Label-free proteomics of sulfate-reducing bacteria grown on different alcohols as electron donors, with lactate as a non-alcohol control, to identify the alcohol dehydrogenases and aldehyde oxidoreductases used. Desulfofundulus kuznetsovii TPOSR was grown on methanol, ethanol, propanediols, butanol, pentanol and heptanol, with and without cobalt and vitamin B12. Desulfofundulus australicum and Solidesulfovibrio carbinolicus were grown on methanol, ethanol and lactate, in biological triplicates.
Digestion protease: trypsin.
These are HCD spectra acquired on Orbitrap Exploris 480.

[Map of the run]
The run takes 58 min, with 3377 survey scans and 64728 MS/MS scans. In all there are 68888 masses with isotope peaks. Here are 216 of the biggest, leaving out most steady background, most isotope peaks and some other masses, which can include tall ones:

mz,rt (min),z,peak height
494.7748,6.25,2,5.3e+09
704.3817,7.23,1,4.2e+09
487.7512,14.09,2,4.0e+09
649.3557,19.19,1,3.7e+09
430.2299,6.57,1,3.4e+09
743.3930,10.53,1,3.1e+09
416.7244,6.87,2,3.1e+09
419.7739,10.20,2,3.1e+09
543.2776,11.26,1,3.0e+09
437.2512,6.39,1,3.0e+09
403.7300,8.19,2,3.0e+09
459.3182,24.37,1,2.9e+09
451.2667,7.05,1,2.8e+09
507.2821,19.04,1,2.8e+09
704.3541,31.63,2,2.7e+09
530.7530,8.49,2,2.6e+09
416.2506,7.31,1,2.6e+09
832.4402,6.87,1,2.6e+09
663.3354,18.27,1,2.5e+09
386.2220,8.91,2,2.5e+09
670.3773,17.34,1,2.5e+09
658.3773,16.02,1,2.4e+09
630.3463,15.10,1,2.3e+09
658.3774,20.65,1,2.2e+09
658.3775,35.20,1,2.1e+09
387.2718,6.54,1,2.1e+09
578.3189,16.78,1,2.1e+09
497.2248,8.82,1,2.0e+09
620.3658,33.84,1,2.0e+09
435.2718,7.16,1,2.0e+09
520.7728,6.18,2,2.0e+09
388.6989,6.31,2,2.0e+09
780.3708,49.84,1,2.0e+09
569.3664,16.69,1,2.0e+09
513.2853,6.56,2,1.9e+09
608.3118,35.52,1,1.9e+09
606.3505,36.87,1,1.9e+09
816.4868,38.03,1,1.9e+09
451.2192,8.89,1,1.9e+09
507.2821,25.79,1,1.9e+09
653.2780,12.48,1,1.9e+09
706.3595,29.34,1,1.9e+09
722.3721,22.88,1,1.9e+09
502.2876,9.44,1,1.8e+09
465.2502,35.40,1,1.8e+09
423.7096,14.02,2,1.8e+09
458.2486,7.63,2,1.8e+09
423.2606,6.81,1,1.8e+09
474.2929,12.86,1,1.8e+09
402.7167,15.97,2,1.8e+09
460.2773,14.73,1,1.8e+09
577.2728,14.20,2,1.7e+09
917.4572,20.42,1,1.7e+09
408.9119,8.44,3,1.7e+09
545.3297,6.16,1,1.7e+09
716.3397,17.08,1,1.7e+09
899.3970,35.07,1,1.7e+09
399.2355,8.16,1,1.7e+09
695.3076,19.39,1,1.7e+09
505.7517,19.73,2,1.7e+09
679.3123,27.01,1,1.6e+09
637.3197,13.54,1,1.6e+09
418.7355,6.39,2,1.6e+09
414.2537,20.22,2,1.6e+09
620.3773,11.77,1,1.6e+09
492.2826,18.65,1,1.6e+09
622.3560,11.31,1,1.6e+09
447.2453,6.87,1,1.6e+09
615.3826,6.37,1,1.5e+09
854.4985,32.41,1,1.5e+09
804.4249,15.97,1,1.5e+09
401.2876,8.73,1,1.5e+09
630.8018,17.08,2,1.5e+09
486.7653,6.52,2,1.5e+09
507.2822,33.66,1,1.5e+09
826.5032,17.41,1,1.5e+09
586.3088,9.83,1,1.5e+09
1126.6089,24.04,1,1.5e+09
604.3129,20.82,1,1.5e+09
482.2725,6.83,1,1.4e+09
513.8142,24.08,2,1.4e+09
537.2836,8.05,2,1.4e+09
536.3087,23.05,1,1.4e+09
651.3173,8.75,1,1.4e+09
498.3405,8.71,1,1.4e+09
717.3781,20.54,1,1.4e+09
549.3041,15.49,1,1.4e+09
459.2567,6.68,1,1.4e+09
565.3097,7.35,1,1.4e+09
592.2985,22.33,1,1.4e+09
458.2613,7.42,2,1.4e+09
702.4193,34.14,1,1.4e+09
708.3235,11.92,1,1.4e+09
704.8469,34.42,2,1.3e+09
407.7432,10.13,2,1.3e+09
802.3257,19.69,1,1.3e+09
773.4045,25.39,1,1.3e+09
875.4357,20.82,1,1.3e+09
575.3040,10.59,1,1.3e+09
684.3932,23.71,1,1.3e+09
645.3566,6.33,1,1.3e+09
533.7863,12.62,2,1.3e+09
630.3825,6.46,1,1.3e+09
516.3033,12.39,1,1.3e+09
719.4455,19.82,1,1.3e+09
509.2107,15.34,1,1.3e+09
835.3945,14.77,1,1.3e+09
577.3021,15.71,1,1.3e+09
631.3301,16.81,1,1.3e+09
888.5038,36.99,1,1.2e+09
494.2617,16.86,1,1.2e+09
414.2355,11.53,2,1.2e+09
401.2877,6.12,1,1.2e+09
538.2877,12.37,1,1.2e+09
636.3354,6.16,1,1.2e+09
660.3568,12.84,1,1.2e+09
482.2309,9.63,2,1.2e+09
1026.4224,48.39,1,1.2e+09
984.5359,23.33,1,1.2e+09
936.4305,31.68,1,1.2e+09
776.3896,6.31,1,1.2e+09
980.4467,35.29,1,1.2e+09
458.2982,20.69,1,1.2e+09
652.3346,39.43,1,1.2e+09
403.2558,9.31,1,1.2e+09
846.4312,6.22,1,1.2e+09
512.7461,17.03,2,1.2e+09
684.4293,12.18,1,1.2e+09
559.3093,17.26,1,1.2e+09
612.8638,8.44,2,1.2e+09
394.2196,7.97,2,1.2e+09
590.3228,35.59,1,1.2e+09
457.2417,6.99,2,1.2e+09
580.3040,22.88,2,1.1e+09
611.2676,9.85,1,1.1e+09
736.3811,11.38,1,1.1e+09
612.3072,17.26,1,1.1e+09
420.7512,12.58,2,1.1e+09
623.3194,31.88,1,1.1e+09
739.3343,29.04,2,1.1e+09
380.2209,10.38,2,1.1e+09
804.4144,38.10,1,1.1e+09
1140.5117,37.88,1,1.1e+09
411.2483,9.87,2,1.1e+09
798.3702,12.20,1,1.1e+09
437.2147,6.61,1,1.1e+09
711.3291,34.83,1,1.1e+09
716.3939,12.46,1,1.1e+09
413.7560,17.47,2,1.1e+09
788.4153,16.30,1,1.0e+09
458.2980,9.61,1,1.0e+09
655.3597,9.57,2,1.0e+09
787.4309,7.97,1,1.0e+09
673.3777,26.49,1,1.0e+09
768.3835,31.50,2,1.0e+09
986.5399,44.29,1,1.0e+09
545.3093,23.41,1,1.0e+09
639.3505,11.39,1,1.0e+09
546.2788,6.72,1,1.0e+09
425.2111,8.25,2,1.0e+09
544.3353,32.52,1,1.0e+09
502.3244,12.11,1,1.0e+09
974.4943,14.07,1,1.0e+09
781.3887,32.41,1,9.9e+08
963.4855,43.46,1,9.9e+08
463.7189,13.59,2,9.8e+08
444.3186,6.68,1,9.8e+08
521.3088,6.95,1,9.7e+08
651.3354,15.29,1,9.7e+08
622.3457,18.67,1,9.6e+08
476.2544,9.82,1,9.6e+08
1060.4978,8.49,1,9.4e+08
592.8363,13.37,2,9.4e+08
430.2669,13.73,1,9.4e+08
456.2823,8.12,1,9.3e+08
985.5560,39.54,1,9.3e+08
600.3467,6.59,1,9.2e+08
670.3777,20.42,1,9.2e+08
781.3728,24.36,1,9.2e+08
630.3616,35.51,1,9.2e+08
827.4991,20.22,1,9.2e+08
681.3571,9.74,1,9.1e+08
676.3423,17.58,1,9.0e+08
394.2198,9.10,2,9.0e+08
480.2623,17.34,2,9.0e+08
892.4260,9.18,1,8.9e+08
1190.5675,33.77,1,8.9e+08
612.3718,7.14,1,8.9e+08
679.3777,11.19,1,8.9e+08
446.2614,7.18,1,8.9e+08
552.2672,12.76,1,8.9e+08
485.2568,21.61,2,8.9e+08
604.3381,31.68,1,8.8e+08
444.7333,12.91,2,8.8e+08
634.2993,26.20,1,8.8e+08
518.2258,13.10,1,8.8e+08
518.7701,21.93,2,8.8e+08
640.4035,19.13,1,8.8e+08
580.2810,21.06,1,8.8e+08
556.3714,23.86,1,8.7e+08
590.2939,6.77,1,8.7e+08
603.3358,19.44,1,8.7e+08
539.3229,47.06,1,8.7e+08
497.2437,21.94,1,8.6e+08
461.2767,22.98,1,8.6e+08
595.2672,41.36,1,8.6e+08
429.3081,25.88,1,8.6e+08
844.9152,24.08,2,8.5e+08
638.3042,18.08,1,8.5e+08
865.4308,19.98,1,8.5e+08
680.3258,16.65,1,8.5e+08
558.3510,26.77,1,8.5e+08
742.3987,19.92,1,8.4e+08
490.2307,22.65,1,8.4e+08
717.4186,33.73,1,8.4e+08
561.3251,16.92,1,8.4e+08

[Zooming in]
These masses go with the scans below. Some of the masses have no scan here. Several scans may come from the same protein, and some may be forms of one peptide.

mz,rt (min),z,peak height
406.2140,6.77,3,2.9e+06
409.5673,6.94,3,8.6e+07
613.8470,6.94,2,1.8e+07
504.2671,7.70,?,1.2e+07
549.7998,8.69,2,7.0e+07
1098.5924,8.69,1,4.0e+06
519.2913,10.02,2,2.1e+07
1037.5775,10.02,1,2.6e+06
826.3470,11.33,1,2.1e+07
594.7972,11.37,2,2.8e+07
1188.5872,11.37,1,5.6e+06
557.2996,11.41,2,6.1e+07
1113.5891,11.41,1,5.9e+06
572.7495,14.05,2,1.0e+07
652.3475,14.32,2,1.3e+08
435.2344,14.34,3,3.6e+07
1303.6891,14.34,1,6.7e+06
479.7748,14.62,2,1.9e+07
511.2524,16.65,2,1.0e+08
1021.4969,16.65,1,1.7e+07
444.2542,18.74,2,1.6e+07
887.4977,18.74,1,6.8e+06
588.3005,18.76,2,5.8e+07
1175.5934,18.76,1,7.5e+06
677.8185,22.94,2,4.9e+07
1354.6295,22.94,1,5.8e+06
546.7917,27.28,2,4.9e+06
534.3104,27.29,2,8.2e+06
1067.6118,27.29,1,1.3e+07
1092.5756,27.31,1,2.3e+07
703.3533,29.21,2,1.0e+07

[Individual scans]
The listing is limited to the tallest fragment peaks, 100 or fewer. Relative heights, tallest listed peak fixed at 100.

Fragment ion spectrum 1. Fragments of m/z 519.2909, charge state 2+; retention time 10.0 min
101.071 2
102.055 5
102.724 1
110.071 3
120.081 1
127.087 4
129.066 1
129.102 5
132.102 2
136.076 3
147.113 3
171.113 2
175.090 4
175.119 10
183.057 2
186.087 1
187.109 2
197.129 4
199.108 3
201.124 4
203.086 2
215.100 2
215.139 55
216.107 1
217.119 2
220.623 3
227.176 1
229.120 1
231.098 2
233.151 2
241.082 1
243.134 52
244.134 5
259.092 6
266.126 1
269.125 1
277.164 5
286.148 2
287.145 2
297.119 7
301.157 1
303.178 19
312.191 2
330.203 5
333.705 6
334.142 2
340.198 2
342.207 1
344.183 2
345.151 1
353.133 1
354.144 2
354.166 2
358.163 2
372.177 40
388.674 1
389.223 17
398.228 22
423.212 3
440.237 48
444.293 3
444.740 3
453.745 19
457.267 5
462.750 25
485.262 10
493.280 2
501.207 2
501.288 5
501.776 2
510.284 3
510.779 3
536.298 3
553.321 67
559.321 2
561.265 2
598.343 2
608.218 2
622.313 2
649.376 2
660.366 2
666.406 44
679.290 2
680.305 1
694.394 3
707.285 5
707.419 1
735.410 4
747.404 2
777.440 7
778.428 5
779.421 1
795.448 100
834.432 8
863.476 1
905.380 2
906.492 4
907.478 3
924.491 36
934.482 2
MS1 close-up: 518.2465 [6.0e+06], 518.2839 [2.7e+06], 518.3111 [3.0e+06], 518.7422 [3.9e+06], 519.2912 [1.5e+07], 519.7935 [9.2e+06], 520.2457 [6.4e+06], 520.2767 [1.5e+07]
Assigned peaks:
101.07 imm. Q
102.06 imm. E
110.07 imm. H
175.12 y1
215.14 a2
227.18 internal IL
231.10 internal EE-CO
241.08 internal EE-H2O
243.13 b2
259.09 internal EE
266.13 internal HQ
277.16 y4(2+)
286.15 y2-NH3
303.18 y2
333.71 y5(2+)
344.18 a3
354.17 b3-H2O
372.18 b3
389.22 y6-H2O(2+)
398.23 y6(2+)
423.21 y3-NH3
440.24 y3
453.75 y7-H2O(2+)
457.27 a4
462.75 y7(2+)
485.26 b4
493.28 internal EILH
510.28 precursor-H2O(2+)
510.78 precursor-NH3(2+)
536.30 y4-NH3
553.32 y4
598.34 b5
649.38 y5-NH3
666.41 y5
735.41 b6
777.44 y6-H2O
778.43 y6-NH3
795.45 y6
924.49 y7
Proposed peptide: LEEILHQR [near certain]
From: ATP-dependent Clp protease ATP-binding subunit ClpC (SAMN02745219_02750, A0A1M6JZ95, Desulfofundulus thermosubterraneus)

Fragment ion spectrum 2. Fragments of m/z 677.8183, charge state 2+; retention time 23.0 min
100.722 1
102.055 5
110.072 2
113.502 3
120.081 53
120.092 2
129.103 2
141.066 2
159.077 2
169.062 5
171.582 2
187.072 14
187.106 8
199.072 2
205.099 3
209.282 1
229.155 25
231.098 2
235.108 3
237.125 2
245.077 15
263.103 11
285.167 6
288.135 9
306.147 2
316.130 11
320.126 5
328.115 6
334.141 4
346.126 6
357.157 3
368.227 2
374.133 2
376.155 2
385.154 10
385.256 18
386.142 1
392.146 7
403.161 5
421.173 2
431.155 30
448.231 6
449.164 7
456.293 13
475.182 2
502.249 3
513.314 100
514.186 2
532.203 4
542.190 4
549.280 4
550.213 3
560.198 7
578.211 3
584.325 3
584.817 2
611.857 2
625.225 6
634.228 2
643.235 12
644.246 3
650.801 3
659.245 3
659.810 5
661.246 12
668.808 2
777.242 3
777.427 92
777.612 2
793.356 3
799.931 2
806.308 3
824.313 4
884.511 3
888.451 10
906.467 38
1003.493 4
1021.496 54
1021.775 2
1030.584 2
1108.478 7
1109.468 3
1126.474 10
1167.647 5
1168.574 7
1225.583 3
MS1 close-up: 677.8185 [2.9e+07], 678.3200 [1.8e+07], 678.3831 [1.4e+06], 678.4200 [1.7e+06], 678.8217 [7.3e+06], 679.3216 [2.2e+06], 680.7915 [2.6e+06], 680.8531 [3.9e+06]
Assigned peaks:
102.06 a1
120.08 imm. F
159.08 a2
169.06 b2-H2O
187.07 b2
205.10 internal GF
229.16 y2
231.10 internal ET
235.11 internal FD-CO
245.08 internal DE
263.10 internal FD
285.17 internal GAR
306.15 a3
316.13 b3-H2O
320.13 internal GFD
328.12 internal DET-H2O
334.14 b3
346.13 internal DET
368.23 y3-NH3
374.13 internal FDE-H2O
385.26 y3
392.15 internal FDE
421.17 a4
431.16 b4-H2O
448.23 internal YGAR
449.16 b4
456.29 y4
502.25 y9-H2O(2+)
513.31 y5
550.21 a5
560.20 b5-H2O
578.21 b5
661.25 b6-H2O
668.81 precursor-H2O(2+)
777.43 y7
824.31 b7-H2O
888.45 y8-H2O
906.47 y8
1003.49 y9-H2O
1021.50 y9
1108.48 b10-H2O
1126.47 b10
1168.57 y10
1225.58 y11
Proposed peptide: EGFDETYGARPL [near certain]
From: ATP-dependent Clp protease ATP-binding subunit ClpC (SAMN02745219_02750, A0A1M6JZ95, Desulfofundulus thermosubterraneus)

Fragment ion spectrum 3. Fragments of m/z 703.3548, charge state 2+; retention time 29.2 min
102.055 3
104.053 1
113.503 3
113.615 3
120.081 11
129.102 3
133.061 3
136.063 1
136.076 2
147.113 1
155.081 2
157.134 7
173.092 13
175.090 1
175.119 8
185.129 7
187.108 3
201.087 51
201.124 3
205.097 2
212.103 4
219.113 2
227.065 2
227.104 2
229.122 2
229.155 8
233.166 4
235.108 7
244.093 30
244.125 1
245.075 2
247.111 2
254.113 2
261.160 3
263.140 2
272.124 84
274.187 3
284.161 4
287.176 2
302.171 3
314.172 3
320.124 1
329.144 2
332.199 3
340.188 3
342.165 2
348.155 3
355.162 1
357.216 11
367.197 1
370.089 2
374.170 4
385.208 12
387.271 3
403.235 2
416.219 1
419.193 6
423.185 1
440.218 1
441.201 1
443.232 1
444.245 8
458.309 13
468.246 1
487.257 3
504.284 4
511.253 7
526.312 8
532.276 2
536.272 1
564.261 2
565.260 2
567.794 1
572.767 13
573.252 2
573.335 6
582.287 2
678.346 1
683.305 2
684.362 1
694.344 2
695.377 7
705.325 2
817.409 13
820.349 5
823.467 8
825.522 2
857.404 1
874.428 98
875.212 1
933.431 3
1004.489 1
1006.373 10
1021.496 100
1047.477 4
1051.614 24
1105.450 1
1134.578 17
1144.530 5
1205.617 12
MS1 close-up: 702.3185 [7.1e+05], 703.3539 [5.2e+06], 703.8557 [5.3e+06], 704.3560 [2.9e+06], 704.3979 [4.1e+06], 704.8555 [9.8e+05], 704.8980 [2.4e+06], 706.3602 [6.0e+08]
Assigned peaks:
102.06 imm. E
120.08 imm. F
157.13 internal AL-CO
173.09 a2
175.12 y1
185.13 internal AL
201.09 b2
205.10 internal FG
227.07 internal DE-H2O
233.17 internal LF-CO
245.08 internal DE
254.11 b3-H2O
261.16 internal LF
272.12 b3
274.19 y2
314.17 internal EAL
320.12 internal FGD
332.20 internal ALF
357.22 a4
367.20 b4-H2O
385.21 b4
387.27 y3
458.31 y4
504.28 a5
511.25 y9(2+)
532.28 b5
567.79 y10(2+)
573.34 y5
684.36 y6-H2O
694.34 precursor-H2O(2+)
817.41 y7
857.40 y8-NH3
874.43 y8
1021.50 y9
1134.58 y10
1205.62 y11
Proposed peptide: AEALFGDEDALVR [near certain]
From: ATP-dependent Clp protease ATP-binding subunit ClpC (SAMN02745219_02750, A0A1M6JZ95, Desulfofundulus thermosubterraneus)

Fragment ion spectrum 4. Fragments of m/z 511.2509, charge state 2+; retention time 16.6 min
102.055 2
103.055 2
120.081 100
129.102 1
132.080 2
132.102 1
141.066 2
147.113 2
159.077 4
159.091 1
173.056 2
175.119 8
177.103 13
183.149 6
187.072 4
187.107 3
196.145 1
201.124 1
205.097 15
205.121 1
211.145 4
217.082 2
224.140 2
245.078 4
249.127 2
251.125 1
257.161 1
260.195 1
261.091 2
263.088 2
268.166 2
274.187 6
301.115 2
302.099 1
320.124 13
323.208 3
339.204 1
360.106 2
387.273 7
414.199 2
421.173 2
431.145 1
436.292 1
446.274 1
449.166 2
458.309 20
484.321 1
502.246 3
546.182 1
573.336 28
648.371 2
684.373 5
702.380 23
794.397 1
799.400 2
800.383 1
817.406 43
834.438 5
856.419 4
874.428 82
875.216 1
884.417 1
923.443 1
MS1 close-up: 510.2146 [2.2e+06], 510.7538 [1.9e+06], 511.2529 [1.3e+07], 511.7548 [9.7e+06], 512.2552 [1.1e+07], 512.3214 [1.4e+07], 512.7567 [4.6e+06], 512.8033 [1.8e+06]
Relative to scan 3, the neutral mass is about 384.21 Da lighter. The peaks in common include that scan's y1, y2, y3, y4, y5, y7 and y8.
Assigned peaks:
102.06 imm. E
120.08 imm. F
159.08 internal DA-CO
173.06 internal GD
175.12 y1
177.10 a2
187.07 internal DA
205.10 b2
217.08 internal DE-CO
245.08 internal DE
257.16 y2-NH3
274.19 y2
302.10 internal GDE
320.12 b3
360.11 internal DED
387.27 y3
421.17 a4
431.15 internal DEDA
449.17 b4
458.31 y4
502.25 precursor-H2O(2+)
546.18 b5-H2O
573.34 y5
684.37 y6-H2O
702.38 y6
799.40 y7-H2O
800.38 y7-NH3
817.41 y7
856.42 y8-H2O
874.43 y8
Proposed peptide: FGDEDALVR [near certain]
From: ATP-dependent Clp protease ATP-binding subunit ClpC (SAMN02745219_02750, A0A1M6JZ95, Desulfofundulus thermosubterraneus)

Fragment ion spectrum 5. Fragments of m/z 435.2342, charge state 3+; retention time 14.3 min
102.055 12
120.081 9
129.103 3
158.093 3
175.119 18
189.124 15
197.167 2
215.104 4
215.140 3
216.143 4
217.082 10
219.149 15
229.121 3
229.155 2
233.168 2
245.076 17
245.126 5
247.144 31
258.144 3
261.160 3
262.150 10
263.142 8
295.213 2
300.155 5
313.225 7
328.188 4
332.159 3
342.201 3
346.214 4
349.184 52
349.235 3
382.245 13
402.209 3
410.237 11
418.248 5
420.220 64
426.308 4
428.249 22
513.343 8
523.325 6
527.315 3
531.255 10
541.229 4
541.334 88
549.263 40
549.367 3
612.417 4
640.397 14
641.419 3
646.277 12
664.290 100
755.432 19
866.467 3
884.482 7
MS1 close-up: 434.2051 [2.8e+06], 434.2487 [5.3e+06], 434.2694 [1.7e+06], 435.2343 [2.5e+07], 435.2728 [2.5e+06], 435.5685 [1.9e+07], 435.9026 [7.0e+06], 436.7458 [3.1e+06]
Assigned peaks:
102.06 imm. E
158.09 y1-NH3
175.12 y1
215.10 internal VD
217.08 internal DE-CO
229.12 internal ID
245.08 internal DE
245.13 y2-NH3
262.15 y2
295.21 b3-H2O
300.16 internal AID
313.23 b3
328.19 internal DLV
332.16 y3-NH3
342.20 internal IDL
349.18 y3
402.21 y4-H2O
410.24 b4-H2O
420.22 y4
428.25 b4
513.34 a5
523.33 b5-H2O
531.26 y5-H2O
541.33 b5
549.26 y5
640.40 b6
646.28 y6-H2O
664.29 y6
755.43 b7
866.47 b8-H2O
884.48 b8
Proposed peptide: KAIDLVDEASSR [near certain]
From: ATP-dependent Clp protease ATP-binding subunit ClpC (SAMN02745219_02750, A0A1M6JZ95, Desulfofundulus thermosubterraneus)

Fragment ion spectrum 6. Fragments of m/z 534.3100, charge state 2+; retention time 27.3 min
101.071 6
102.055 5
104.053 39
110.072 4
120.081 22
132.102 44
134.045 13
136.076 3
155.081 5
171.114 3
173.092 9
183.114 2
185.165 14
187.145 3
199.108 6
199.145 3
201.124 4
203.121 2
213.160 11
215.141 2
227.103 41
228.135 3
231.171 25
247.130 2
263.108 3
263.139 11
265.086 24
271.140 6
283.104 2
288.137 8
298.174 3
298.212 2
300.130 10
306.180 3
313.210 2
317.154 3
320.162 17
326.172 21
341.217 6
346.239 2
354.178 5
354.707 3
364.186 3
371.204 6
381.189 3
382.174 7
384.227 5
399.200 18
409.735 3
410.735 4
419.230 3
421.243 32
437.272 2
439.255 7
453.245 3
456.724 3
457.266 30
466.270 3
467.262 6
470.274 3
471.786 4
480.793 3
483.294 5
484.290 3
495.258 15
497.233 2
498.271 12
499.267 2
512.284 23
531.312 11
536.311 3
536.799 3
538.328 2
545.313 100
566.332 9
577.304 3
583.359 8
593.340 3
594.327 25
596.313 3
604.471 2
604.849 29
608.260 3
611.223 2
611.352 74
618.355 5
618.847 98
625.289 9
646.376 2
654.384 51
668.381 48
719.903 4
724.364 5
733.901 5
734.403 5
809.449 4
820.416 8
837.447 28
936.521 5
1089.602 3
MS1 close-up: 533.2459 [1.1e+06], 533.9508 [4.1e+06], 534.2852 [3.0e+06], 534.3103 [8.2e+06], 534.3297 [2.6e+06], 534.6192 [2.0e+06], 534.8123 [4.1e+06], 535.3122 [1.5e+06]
Assigned peaks:
101.07 imm. Q
102.06 imm. E
132.10 y1
185.17 a2
213.16 b2
231.17 y2
271.14 internal GNV
300.13 internal QGN
326.17 internal VPE
341.22 b3
399.20 internal VQGN
439.26 y4-H2O
457.27 y4
484.29 a5
495.26 b5-NH3
512.28 b5
538.33 y5-H2O
583.36 a6
593.34 b6-H2O
594.33 b6-NH3
611.35 b6
809.45 a8
820.42 b8-NH3
837.45 b8
936.52 b9
Proposed peptide: IVQGNVPEVL [near certain]
From: ATP-dependent Clp protease ATP-binding subunit ClpC (SAMN02745219_02750, A0A1M6JZ95, Desulfofundulus thermosubterraneus)

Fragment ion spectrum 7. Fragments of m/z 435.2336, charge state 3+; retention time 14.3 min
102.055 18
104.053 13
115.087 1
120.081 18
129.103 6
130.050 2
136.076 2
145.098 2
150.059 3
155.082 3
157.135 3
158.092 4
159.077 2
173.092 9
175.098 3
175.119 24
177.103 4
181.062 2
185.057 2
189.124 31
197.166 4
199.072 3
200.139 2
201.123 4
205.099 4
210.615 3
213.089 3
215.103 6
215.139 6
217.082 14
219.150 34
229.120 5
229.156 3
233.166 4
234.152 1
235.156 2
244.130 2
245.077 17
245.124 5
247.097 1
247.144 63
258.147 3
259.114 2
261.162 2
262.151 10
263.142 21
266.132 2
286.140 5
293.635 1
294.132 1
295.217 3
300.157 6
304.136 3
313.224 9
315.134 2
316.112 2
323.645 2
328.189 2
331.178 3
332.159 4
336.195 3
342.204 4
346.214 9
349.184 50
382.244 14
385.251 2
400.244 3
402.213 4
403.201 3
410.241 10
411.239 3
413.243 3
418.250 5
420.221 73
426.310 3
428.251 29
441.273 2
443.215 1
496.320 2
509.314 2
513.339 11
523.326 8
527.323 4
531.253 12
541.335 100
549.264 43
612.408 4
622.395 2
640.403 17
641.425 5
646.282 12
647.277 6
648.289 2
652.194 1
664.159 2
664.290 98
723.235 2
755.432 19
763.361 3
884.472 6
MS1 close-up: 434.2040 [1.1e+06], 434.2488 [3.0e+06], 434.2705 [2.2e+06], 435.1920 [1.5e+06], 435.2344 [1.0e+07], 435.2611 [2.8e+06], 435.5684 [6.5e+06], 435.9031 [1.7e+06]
Same precursor as scan 5 and at about the same time. The peaks in common include that scan's b7, b8, y1, y2, y3, y4, y5 and y6.
Assigned peaks:
102.06 imm. E
158.09 y1-NH3
159.08 internal AS
175.10 y3(2+)
175.12 y1
200.14 b2
201.12 internal ID-CO
210.62 y4(2+)
215.10 internal VD
217.08 internal DE-CO
229.12 internal ID
245.08 internal DE
245.12 y2-NH3
262.15 y2
266.13 y5-H2O(2+)
295.22 b3-H2O
300.16 internal AID
313.22 b3
316.11 internal DEA
323.65 y6-H2O(2+)
328.19 internal DLV
332.16 y3-NH3
342.20 internal IDL
349.18 y3
402.21 y4-H2O
410.24 b4-H2O
413.24 internal AIDL
420.22 y4
428.25 b4
441.27 internal IDLV
443.22 internal DLVD
513.34 a5
523.33 b5-H2O
531.25 y5-H2O
541.34 b5
549.26 y5
612.41 a6
622.40 b6-H2O
640.40 b6
646.28 y6-H2O
664.29 y6
755.43 b7
763.36 y7
884.47 b8
Proposed peptide: KAIDLVDEASSR [near certain]
From: ATP-dependent Clp protease ATP-binding subunit ClpC (SAMN02745219_02750, A0A1M6JZ95, Desulfofundulus thermosubterraneus)

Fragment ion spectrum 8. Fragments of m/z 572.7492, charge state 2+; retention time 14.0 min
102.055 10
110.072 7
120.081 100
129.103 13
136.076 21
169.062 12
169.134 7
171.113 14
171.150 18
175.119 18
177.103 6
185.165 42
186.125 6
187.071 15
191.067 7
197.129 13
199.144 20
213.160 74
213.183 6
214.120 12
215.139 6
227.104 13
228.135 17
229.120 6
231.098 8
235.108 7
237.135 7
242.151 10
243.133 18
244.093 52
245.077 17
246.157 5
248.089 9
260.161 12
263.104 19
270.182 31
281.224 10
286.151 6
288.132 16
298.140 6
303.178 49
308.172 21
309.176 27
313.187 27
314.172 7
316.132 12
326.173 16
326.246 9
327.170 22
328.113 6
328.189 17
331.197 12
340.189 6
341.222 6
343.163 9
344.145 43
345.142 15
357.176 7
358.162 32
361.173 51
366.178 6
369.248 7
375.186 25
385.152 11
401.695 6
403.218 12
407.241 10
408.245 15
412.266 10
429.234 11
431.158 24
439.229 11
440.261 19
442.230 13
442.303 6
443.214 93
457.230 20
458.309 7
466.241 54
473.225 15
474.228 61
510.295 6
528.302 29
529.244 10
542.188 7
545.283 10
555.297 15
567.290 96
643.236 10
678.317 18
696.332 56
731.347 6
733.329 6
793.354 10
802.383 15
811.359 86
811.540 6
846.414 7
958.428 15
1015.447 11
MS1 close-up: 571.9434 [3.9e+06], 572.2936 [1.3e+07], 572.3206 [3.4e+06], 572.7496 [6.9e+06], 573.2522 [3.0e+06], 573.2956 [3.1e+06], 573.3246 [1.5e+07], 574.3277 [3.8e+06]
Against scan 2, the neutral mass is about 210.14 Da lighter. Recurring here: scan 2's b2. Shifted by that mass: that scan's y3 to 175.12 (y1 here), y4 to 246.16 (y2 here), y5 to 303.18 (y3 here), y7 to 567.29 (y5 here), y8 to 696.33 (y6 here).
Assigned peaks:
102.06 a1
120.08 imm. F
136.08 imm. Y
169.06 b2-H2O
175.12 y1
187.07 b2
246.16 y2
286.15 y3-NH3
303.18 y3
316.13 b3-H2O
431.16 b4-H2O
466.24 y4
567.29 y5
678.32 y6-H2O
696.33 y6
793.35 y7-H2O
811.36 y7
958.43 y8
1015.45 y9
Proposed peptide: EGFDETYGAR [near certain]
From: ATP-dependent Clp protease ATP-binding subunit ClpC (SAMN02745219_02750, A0A1M6JZ95, Desulfofundulus thermosubterraneus)

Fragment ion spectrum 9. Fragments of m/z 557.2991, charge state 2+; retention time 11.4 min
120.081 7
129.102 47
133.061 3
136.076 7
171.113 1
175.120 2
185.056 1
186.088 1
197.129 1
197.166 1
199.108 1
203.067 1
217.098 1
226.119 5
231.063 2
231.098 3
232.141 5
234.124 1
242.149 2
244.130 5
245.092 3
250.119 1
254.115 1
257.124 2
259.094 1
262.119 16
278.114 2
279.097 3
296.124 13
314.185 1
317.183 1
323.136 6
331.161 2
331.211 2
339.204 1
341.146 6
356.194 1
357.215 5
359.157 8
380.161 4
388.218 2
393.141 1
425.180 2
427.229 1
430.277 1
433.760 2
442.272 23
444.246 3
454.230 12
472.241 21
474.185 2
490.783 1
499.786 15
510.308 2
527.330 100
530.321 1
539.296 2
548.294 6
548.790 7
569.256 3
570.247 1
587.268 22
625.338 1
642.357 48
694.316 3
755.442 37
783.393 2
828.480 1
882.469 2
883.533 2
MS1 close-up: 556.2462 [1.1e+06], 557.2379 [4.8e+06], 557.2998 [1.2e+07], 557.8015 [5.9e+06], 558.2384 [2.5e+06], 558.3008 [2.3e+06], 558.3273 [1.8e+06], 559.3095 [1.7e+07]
Assigned peaks:
175.12 y1
197.13 internal PV
203.07 a2
231.06 b2
232.14 y2
244.13 internal DK
314.19 y3-NH3
331.16 a3
331.21 y3
341.15 b3-H2O
357.22 internal DKL
359.16 b3
430.28 y4
433.76 y8-NH3(2+)
442.27 y8(2+)
444.25 a4
454.23 b4-H2O
472.24 b4
490.78 y9-H2O(2+)
499.79 y9(2+)
510.31 y5-NH3
527.33 y5
548.29 precursor-H2O(2+)
548.79 precursor-NH3(2+)
569.26 b5-H2O
570.25 b5-NH3
587.27 b5
625.34 y6-NH3
642.36 y6
755.44 y7
783.39 b7
883.53 y8
Proposed peptide: DDKLDPVVGR [near certain]
From: ATP-dependent Clp protease ATP-binding subunit ClpC (SAMN02745219_02750, A0A1M6JZ95, Desulfofundulus thermosubterraneus)

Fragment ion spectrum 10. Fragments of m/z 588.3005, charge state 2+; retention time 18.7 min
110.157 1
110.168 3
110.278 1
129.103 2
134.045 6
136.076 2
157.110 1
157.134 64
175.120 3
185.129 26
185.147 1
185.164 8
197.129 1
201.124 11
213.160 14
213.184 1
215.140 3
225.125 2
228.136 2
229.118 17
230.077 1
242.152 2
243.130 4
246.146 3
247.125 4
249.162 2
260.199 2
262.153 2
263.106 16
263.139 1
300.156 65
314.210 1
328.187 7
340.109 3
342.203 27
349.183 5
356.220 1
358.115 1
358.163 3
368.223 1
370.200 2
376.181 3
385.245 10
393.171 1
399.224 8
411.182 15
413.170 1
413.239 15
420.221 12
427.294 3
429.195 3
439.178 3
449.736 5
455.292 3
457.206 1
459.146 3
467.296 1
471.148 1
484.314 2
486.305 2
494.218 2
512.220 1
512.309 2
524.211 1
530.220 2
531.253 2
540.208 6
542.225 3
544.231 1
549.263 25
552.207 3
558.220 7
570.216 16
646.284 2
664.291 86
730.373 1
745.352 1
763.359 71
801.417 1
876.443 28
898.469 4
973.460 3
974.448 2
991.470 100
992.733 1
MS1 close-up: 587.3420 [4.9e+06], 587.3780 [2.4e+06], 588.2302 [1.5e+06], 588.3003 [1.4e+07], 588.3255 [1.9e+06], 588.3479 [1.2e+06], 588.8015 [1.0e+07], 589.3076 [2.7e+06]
Compared with scan 7, the neutral mass is about 128.09 Da lighter. The peaks in common include that scan's y1, y2, y3, y4, y5, y6 and y7. Moved by the same mass: scan 7's b3 to 185.13 (b2 here), b4 to 300.16 (b3 here), b5 to 413.24 (b4 here), b6 to 512.31 (b5 here).
Assigned peaks:
157.11 y1-H2O
157.13 a2
175.12 y1
185.13 b2
185.16 internal LV-CO
201.12 internal ID-CO
213.16 internal LV
229.12 internal ID
262.15 y2
300.16 b3
328.19 internal DLV
342.20 internal IDL
349.18 y3
385.25 a4
413.24 b4
420.22 y4
484.31 a5
512.31 b5
531.25 y5-H2O
549.26 y5
646.28 y6-H2O
664.29 y6
745.35 y7-H2O
763.36 y7
876.44 y8
973.46 y9-H2O
974.45 y9-NH3
991.47 y9
Proposed peptide: AIDLVDEASSR [near certain]
From: ATP-dependent Clp protease ATP-binding subunit ClpC (SAMN02745219_02750, A0A1M6JZ95, Desulfofundulus thermosubterraneus)

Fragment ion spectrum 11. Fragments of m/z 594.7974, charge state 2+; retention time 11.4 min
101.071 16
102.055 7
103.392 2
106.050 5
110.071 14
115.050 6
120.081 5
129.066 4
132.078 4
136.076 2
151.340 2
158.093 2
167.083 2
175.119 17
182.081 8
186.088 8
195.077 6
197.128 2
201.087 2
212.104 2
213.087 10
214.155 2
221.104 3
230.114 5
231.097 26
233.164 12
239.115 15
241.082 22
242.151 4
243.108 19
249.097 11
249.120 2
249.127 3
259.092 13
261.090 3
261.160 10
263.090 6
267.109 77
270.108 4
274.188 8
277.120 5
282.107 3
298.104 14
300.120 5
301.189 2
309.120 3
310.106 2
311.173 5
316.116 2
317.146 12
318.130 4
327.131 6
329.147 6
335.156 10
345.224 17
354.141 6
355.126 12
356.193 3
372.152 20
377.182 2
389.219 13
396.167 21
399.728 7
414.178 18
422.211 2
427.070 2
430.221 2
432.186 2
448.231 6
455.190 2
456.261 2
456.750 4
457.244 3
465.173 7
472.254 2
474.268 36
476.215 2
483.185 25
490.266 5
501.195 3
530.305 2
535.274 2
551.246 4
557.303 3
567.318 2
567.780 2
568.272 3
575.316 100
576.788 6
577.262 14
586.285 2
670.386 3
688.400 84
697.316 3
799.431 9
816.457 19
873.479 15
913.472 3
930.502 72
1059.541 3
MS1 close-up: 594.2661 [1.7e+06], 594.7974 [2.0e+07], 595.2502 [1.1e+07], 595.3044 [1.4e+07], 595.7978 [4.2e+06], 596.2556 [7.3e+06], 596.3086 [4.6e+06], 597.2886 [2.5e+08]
Assigned peaks:
101.07 imm. Q
102.06 a1
115.05 internal GG
158.09 y1-NH3
175.12 y1
186.09 internal GQ
201.09 internal EA
214.16 internal QL-CO
231.10 a2
241.08 b2-H2O
242.15 internal QL
243.11 internal GGQ
259.09 b2
274.19 y2
298.10 b3-H2O
316.12 b3
345.22 y3
355.13 b4-H2O
356.19 internal GGQL
372.15 internal EGGQ
399.73 y7-H2O(2+)
456.26 y4-H2O
456.75 y9-H2O(2+)
457.24 y4-NH3
474.27 y4
483.19 b5-H2O
501.20 b5
557.30 y5-H2O
575.32 y5
586.29 precursor-NH3(2+)
670.39 y6-H2O
688.40 y6
697.32 b7-H2O
799.43 y7-NH3
816.46 y7
873.48 y8
913.47 y9-NH3
930.50 y9
1059.54 y10
Proposed peptide: EEGGQLTEAVR [near certain]
From: ATP-dependent Clp protease ATP-binding subunit ClpC (SAMN02745219_02750, A0A1M6JZ95, Desulfofundulus thermosubterraneus)

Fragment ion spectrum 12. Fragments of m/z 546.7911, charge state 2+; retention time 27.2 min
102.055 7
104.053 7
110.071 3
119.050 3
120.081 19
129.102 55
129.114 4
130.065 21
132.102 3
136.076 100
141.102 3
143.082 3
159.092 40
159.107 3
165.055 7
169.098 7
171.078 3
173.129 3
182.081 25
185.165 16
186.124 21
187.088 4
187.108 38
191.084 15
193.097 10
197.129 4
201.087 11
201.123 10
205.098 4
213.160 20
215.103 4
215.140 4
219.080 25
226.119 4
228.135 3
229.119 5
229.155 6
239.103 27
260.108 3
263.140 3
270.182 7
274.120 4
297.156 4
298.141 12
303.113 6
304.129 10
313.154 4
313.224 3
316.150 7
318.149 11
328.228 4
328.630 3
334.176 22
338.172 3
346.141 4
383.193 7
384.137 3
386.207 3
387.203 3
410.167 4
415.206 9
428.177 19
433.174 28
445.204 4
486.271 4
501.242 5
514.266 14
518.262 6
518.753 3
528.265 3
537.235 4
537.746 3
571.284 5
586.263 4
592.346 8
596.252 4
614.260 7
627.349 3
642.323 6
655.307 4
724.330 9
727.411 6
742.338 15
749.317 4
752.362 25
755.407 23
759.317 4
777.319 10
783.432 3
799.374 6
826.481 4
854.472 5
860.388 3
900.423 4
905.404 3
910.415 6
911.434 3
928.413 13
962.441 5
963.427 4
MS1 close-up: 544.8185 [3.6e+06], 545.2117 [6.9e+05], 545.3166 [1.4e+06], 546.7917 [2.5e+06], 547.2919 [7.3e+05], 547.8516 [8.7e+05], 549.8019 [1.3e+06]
Assigned peaks:
136.08 imm. Y
182.08 y1
185.17 a2
213.16 b2
226.12 internal GAP
228.14 internal VGA
239.10 y2
270.18 b3
338.17 y3
514.27 internal PPGYV
571.28 internal PPGYVG
592.35 b7
655.31 y6
727.41 a8
752.36 y7
755.41 b8
826.48 a9
854.47 b9
Proposed peptide: LVGAPPGYVGY [near certain]
From: ATP-dependent Clp protease ATP-binding subunit ClpC (SAMN02745219_02750, A0A1M6JZ95, Desulfofundulus thermosubterraneus)

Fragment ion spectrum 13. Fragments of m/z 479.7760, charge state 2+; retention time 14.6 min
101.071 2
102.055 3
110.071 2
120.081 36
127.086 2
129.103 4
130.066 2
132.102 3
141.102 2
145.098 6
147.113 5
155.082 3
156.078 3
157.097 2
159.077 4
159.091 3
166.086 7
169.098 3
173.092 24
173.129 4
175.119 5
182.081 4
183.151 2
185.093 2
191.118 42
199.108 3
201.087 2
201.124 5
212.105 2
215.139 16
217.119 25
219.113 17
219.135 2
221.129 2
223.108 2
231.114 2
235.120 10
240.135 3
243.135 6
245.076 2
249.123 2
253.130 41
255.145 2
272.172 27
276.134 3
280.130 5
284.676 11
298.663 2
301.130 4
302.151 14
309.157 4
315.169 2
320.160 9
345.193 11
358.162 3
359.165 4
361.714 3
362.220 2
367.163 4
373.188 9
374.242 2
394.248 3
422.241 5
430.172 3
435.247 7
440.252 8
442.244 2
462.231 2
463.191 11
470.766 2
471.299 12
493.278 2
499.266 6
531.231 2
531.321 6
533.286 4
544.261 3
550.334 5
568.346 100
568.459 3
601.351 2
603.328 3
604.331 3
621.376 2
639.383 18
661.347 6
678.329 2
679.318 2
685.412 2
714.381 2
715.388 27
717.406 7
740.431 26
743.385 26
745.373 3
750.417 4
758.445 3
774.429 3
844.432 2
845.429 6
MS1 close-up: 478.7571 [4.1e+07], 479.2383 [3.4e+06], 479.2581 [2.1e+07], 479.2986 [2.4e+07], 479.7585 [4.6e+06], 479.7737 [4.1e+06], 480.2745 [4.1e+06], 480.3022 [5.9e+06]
Assigned peaks:
120.08 imm. F
129.10 y1-H2O
141.10 internal AP-CO
145.10 internal TA-CO
147.11 y1
155.08 internal TA-H2O
169.10 internal AP
173.09 internal TA
191.12 a2
212.11 internal PN
219.11 b2
221.13 internal FT-CO
231.11 internal FT-H2O
249.12 internal FT
284.68 y5(2+)
302.15 b3-H2O
309.16 internal PPN
320.16 b3
361.71 y7-H2O(2+)
373.19 b4-H2O
374.24 y3
422.24 internal PPNL
435.25 y8-H2O(2+)
470.77 precursor-H2O(2+)
471.30 y4
568.35 y5
639.38 y6
740.43 y7
Proposed peptide: AFTAPPNLK [likely]
From: ATP-dependent Clp protease ATP-binding subunit ClpC (SAMN02745219_02750, A0A1M6JZ95, Desulfofundulus thermosubterraneus), if the peptide is right

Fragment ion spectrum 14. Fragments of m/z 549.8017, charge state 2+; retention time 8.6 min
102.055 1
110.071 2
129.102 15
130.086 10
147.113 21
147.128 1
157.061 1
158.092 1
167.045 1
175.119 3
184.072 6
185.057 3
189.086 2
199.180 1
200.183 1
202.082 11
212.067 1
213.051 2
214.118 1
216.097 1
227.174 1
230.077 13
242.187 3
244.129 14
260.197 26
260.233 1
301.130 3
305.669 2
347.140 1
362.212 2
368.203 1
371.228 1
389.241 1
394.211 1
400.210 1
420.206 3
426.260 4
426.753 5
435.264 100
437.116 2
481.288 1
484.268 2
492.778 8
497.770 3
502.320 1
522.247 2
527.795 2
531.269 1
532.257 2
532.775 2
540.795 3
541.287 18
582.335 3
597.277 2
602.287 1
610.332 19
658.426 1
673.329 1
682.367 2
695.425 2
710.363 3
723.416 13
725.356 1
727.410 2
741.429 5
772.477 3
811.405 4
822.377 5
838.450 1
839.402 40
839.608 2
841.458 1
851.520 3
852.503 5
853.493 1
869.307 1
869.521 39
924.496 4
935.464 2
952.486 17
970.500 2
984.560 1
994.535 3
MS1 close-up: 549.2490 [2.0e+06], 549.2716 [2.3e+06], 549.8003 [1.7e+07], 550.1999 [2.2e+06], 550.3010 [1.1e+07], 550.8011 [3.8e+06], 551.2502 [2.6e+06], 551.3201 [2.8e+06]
Assigned peaks:
102.06 imm. E
129.10 y1-H2O
130.09 y1-NH3
147.11 y1
202.08 a2
212.07 b2-H2O
213.05 b2-NH3
230.08 b2
242.19 y2-H2O
260.20 y2
368.20 internal PNR
371.23 y3-H2O
389.24 y3
420.21 b7(2+)
426.26 y7-H2O(2+)
426.75 y7-NH3(2+)
435.26 y7(2+)
481.29 internal PNRI
484.27 y8-NH3(2+)
492.78 y8(2+)
502.32 y4
540.80 precursor-H2O(2+)
541.29 precursor-NH3(2+)
597.28 b5
610.33 internal PNRIE
658.43 y5
682.37 a6
710.36 b6
723.42 internal PNRIEL
811.41 a7
822.38 b7-NH3
839.40 b7
851.52 y7-H2O
852.50 y7-NH3
869.52 y7
924.50 a8
935.46 b8-NH3
952.49 b8
Proposed peptide: NDPNRIELK [near certain]
From: Large ribosomal subunit protein bL33 (rpmG, A0A1M6LZV6, Desulfofundulus thermosubterraneus)

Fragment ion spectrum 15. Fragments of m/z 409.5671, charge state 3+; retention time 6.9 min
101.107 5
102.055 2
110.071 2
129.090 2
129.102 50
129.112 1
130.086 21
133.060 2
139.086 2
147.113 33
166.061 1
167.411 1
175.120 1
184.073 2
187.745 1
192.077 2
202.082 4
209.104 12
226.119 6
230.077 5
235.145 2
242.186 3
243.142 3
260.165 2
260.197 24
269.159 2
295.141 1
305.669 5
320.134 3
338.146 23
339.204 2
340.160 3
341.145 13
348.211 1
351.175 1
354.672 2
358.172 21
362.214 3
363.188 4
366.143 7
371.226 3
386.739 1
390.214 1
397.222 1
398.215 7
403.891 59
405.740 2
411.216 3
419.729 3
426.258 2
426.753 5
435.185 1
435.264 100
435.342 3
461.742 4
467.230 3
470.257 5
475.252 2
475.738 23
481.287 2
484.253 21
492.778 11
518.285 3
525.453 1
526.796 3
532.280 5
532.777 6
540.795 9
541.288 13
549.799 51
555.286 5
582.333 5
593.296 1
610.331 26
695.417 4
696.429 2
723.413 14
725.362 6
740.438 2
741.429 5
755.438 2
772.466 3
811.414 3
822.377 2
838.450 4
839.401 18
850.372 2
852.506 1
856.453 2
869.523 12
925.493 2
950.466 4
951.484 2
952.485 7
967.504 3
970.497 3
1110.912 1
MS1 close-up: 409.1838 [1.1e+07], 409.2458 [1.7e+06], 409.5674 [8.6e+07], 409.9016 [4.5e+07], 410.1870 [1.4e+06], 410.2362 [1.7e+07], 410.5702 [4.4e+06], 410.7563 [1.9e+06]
Compared with scan 14, the neutral mass is about 128.09 Da heavier. Recurring here: that scan's y1, y2, y7, y7(2+) and y8(2+). Moved by the same mass, divided by the ion's charge: that scan's b2 to 358.17 (b3 here), b5 to 725.36 (b6 here), b6 to 838.45 (b7 here), b7 to 967.50 (b8 here), b7(2+) to 484.25 (b8(2+) here).
Assigned peaks:
101.11 a1
102.06 imm. E
129.10 y1-H2O
130.09 y1-NH3
147.11 y1
202.08 internal ND-CO
226.12 b2-NH3
230.08 internal ND
242.19 y2-H2O
243.14 b2
260.20 y2
340.16 b3-H2O
341.15 b3-NH3
354.67 b6-NH3(2+)
358.17 b3
363.19 b6(2+)
371.23 y3-H2O
386.74 y6(2+)
403.89 precursor-NH3(3+)
411.22 b7-NH3(2+)
419.73 b7(2+)
426.26 y7-H2O(2+)
426.75 y7-NH3(2+)
435.26 y7(2+)
475.25 b8-H2O(2+)
475.74 b8-NH3(2+)
481.29 internal PNRI
484.25 b8(2+)
492.78 y8(2+)
532.28 b9-NH3(2+)
532.78 b9-NH3(2+) isotope
540.80 b9(2+)
541.29 y9-NH3(2+)
549.80 y9(2+)
610.33 internal PNRIE
723.41 internal PNRIEL
725.36 b6
755.44 y6-NH3
772.47 y6
838.45 b7
852.51 y7-NH3
869.52 y7
950.47 b8-NH3
967.50 b8
Proposed peptide: KNDPNRIELK [near certain]
From: Large ribosomal subunit protein bL33 (rpmG, A0A1M6LZV6, Desulfofundulus thermosubterraneus)

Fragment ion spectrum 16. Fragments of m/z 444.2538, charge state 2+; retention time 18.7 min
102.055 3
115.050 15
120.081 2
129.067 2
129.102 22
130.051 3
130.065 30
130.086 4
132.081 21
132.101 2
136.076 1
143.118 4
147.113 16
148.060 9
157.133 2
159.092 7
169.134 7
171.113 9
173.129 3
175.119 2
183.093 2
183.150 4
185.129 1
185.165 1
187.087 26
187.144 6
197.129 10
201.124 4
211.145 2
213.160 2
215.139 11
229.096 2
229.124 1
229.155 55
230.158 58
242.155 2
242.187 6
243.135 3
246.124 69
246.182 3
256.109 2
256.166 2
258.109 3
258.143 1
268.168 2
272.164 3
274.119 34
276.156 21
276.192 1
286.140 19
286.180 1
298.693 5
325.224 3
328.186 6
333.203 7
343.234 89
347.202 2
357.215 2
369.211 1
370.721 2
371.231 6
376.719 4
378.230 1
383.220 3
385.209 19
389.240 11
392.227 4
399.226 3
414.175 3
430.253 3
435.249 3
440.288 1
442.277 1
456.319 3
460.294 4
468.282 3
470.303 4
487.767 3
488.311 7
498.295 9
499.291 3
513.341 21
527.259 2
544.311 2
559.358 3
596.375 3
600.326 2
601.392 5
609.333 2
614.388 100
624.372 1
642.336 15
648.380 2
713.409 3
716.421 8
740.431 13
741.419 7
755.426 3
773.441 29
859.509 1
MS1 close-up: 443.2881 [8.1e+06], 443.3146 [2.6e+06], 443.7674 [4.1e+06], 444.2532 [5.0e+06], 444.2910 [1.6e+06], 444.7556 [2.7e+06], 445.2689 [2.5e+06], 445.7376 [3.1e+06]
Assigned peaks:
129.10 y1-H2O
130.09 y1-NH3
143.12 internal GI-CO
147.11 y1
159.09 imm. W
169.13 internal PV-CO
171.11 internal GI
183.15 internal IP-CO
197.13 internal PV
211.15 internal IP
229.16 y2-NH3
246.12 a2
246.18 y2
256.11 b2-H2O
268.17 internal GIP
274.12 b2
298.69 y6-H2O(2+)
325.22 y3-H2O
343.23 y3
369.21 internal TGIP
392.23 y7-NH3(2+)
414.18 b4-H2O
435.25 precursor-H2O(2+)
456.32 y4
513.34 y5
527.26 b5-H2O
596.38 y6-H2O
614.39 y6
Proposed peptide: SWTGIPVK [near certain]
From: ATP-dependent Clp protease ATP-binding subunit ClpC (SAMN02745219_02750, A0A1M6JZ95, Desulfofundulus thermosubterraneus)

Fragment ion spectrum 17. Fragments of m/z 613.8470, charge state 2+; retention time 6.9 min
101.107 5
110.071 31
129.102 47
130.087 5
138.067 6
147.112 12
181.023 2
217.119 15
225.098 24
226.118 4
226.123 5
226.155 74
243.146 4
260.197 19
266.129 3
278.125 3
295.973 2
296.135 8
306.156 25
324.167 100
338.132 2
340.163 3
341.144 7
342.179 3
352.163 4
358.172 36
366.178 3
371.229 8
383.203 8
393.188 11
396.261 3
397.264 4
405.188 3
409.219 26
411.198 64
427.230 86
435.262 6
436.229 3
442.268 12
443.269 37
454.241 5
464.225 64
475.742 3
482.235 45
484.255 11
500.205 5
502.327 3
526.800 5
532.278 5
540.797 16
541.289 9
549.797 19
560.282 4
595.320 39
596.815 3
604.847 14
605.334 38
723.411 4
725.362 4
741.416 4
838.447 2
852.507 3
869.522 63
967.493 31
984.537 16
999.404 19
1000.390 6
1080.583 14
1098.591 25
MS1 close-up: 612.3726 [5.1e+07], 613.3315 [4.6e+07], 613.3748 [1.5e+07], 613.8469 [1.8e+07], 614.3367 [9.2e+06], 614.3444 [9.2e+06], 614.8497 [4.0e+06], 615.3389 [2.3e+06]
The same neutral mass as scan 15, in a different charge state and at about the same time. The peaks in common include scan 15's b8, b8(2+), b9(2+), y1, y2, y7, y7(2+) and y9(2+).
Assigned peaks:
101.11 a1
129.10 y1-H2O
130.09 y1-NH3
147.11 y1
226.12 b2-NH3
243.15 b2
260.20 y2
340.16 b3-H2O
341.14 b3-NH3
358.17 b3
371.23 y3-H2O
435.26 y7(2+)
475.74 b8-NH3(2+)
484.26 b8(2+)
502.33 y4
532.28 b9-NH3(2+)
540.80 b9(2+)
541.29 y9-NH3(2+)
549.80 y9(2+)
604.85 precursor-H2O(2+)
605.33 precursor-NH3(2+)
723.41 internal PNRIEL
725.36 b6
838.45 b7
852.51 y7-NH3
869.52 y7
967.49 b8
984.54 y8
1080.58 b9
1098.59 y9
Proposed peptide: KNDPNRIELK [near certain]
From: Large ribosomal subunit protein bL33 (rpmG, A0A1M6LZV6, Desulfofundulus thermosubterraneus)

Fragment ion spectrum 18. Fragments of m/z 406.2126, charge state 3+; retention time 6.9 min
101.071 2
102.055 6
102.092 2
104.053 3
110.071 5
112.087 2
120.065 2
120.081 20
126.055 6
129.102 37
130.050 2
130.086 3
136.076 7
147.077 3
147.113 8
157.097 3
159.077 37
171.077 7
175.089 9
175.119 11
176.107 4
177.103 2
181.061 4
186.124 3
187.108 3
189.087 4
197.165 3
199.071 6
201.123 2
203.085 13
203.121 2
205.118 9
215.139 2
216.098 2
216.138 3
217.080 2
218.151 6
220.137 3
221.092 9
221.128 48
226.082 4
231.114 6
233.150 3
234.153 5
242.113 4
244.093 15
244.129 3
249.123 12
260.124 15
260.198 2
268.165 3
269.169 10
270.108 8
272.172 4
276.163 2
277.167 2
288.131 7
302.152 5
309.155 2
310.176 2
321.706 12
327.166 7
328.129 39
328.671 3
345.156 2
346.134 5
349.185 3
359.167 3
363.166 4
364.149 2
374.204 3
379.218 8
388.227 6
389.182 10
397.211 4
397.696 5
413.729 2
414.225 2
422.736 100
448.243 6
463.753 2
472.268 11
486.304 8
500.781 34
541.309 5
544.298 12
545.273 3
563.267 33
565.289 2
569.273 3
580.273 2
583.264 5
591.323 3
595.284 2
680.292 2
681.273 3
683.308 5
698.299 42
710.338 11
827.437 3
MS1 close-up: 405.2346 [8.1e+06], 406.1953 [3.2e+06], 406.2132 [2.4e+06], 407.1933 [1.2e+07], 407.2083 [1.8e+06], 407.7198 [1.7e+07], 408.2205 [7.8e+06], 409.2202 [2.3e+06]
Assigned peaks:
102.06 a1
112.09 imm. R-NH3
175.12 y1
186.12 y3-H2O(2+)
189.09 a2
199.07 b2-H2O
217.08 b2
244.13 internal SGV
276.16 y2
321.71 y5(2+)
359.17 internal SDR
379.22 y6(2+)
413.73 y7-H2O(2+)
414.23 y7-NH3(2+)
422.74 y7(2+)
463.75 y8-NH3(2+)
472.27 y8(2+)
486.30 y4
500.78 y9(2+)
544.30 y10(2+)
827.44 y7-NH3
Proposed peptide: ESGVSDRPLTR [very likely]
From: Predicted ATPase of the ABC class (SAMN02745219_00454, A0A1M6BNC2, Desulfofundulus thermosubterraneus)

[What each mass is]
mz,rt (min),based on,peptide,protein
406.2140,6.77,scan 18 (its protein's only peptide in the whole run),ESGVSDRPLTR,Predicted ATPase of the ABC class (A0A1M6BNC2) (rests on one peptide)
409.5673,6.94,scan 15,KNDPNRIELK,rpmG
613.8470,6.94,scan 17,KNDPNRIELK,rpmG
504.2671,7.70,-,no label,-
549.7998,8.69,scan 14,NDPNRIELK,rpmG
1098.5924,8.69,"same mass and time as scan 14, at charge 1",NDPNRIELK,rpmG
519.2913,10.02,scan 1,LEEILHQR,ATP-dependent Clp protease ATP-binding subunit ClpC (A0A1M6JZ95)
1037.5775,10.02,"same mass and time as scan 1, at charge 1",LEEILHQR,ATP-dependent Clp protease ATP-binding subunit ClpC (A0A1M6JZ95)
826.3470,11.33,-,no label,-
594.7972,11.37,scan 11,EEGGQLTEAVR,ATP-dependent Clp protease ATP-binding subunit ClpC (A0A1M6JZ95)
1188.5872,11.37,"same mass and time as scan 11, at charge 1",EEGGQLTEAVR,ATP-dependent Clp protease ATP-binding subunit ClpC (A0A1M6JZ95)
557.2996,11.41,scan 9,DDKLDPVVGR,ATP-dependent Clp protease ATP-binding subunit ClpC (A0A1M6JZ95)
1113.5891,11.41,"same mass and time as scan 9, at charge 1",DDKLDPVVGR,ATP-dependent Clp protease ATP-binding subunit ClpC (A0A1M6JZ95)
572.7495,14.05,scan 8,EGFDETYGAR,ATP-dependent Clp protease ATP-binding subunit ClpC (A0A1M6JZ95)
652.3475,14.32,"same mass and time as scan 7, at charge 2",KAIDLVDEASSR,ATP-dependent Clp protease ATP-binding subunit ClpC (A0A1M6JZ95)
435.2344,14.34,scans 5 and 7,KAIDLVDEASSR,ATP-dependent Clp protease ATP-binding subunit ClpC (A0A1M6JZ95)
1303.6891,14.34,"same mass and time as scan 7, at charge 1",KAIDLVDEASSR,ATP-dependent Clp protease ATP-binding subunit ClpC (A0A1M6JZ95)
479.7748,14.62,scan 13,AFTAPPNLK (uncertain),"ATP-dependent Clp protease ATP-binding subunit ClpC (A0A1M6JZ95), if the peptide is right"
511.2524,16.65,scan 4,FGDEDALVR,ATP-dependent Clp protease ATP-binding subunit ClpC (A0A1M6JZ95)
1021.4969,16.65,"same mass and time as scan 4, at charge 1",FGDEDALVR,ATP-dependent Clp protease ATP-binding subunit ClpC (A0A1M6JZ95)
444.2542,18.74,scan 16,SWTGIPVK,ATP-dependent Clp protease ATP-binding subunit ClpC (A0A1M6JZ95)
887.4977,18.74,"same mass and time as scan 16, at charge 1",SWTGIPVK,ATP-dependent Clp protease ATP-binding subunit ClpC (A0A1M6JZ95)
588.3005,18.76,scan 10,AIDLVDEASSR,ATP-dependent Clp protease ATP-binding subunit ClpC (A0A1M6JZ95)
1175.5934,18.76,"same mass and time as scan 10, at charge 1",AIDLVDEASSR,ATP-dependent Clp protease ATP-binding subunit ClpC (A0A1M6JZ95)
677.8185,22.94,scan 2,EGFDETYGARPL,ATP-dependent Clp protease ATP-binding subunit ClpC (A0A1M6JZ95)
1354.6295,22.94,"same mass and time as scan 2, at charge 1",EGFDETYGARPL,ATP-dependent Clp protease ATP-binding subunit ClpC (A0A1M6JZ95)
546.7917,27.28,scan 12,LVGAPPGYVGY,ATP-dependent Clp protease ATP-binding subunit ClpC (A0A1M6JZ95)
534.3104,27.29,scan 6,IVQGNVPEVL,ATP-dependent Clp protease ATP-binding subunit ClpC (A0A1M6JZ95)
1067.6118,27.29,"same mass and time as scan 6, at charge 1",IVQGNVPEVL,ATP-dependent Clp protease ATP-binding subunit ClpC (A0A1M6JZ95)
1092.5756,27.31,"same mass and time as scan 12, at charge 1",LVGAPPGYVGY,ATP-dependent Clp protease ATP-binding subunit ClpC (A0A1M6JZ95)
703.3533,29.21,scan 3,AEALFGDEDALVR,ATP-dependent Clp protease ATP-binding subunit ClpC (A0A1M6JZ95)

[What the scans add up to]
- Scans 1, 2, 3, 4, 5, 6, 7, 8, 9, 10, 11, 12 and 16: 12 peptides of ATP-dependent Clp protease ATP-binding subunit ClpC (SAMN02745219_02750, A0A1M6JZ95, Desulfofundulus thermosubterraneus). These scans cover residues 181-190, 230-239, 395-406, 487-494, 507-514, 564-576, 591-612 and 760-771 of its 828 residues. Scan 13 may belong here too.
- Scans 14, 15 and 17: 2 peptides of Large ribosomal subunit protein bL33 (rpmG, A0A1M6LZV6, Desulfofundulus thermosubterraneus). These scans cover residues 24-33 of its 49 residues.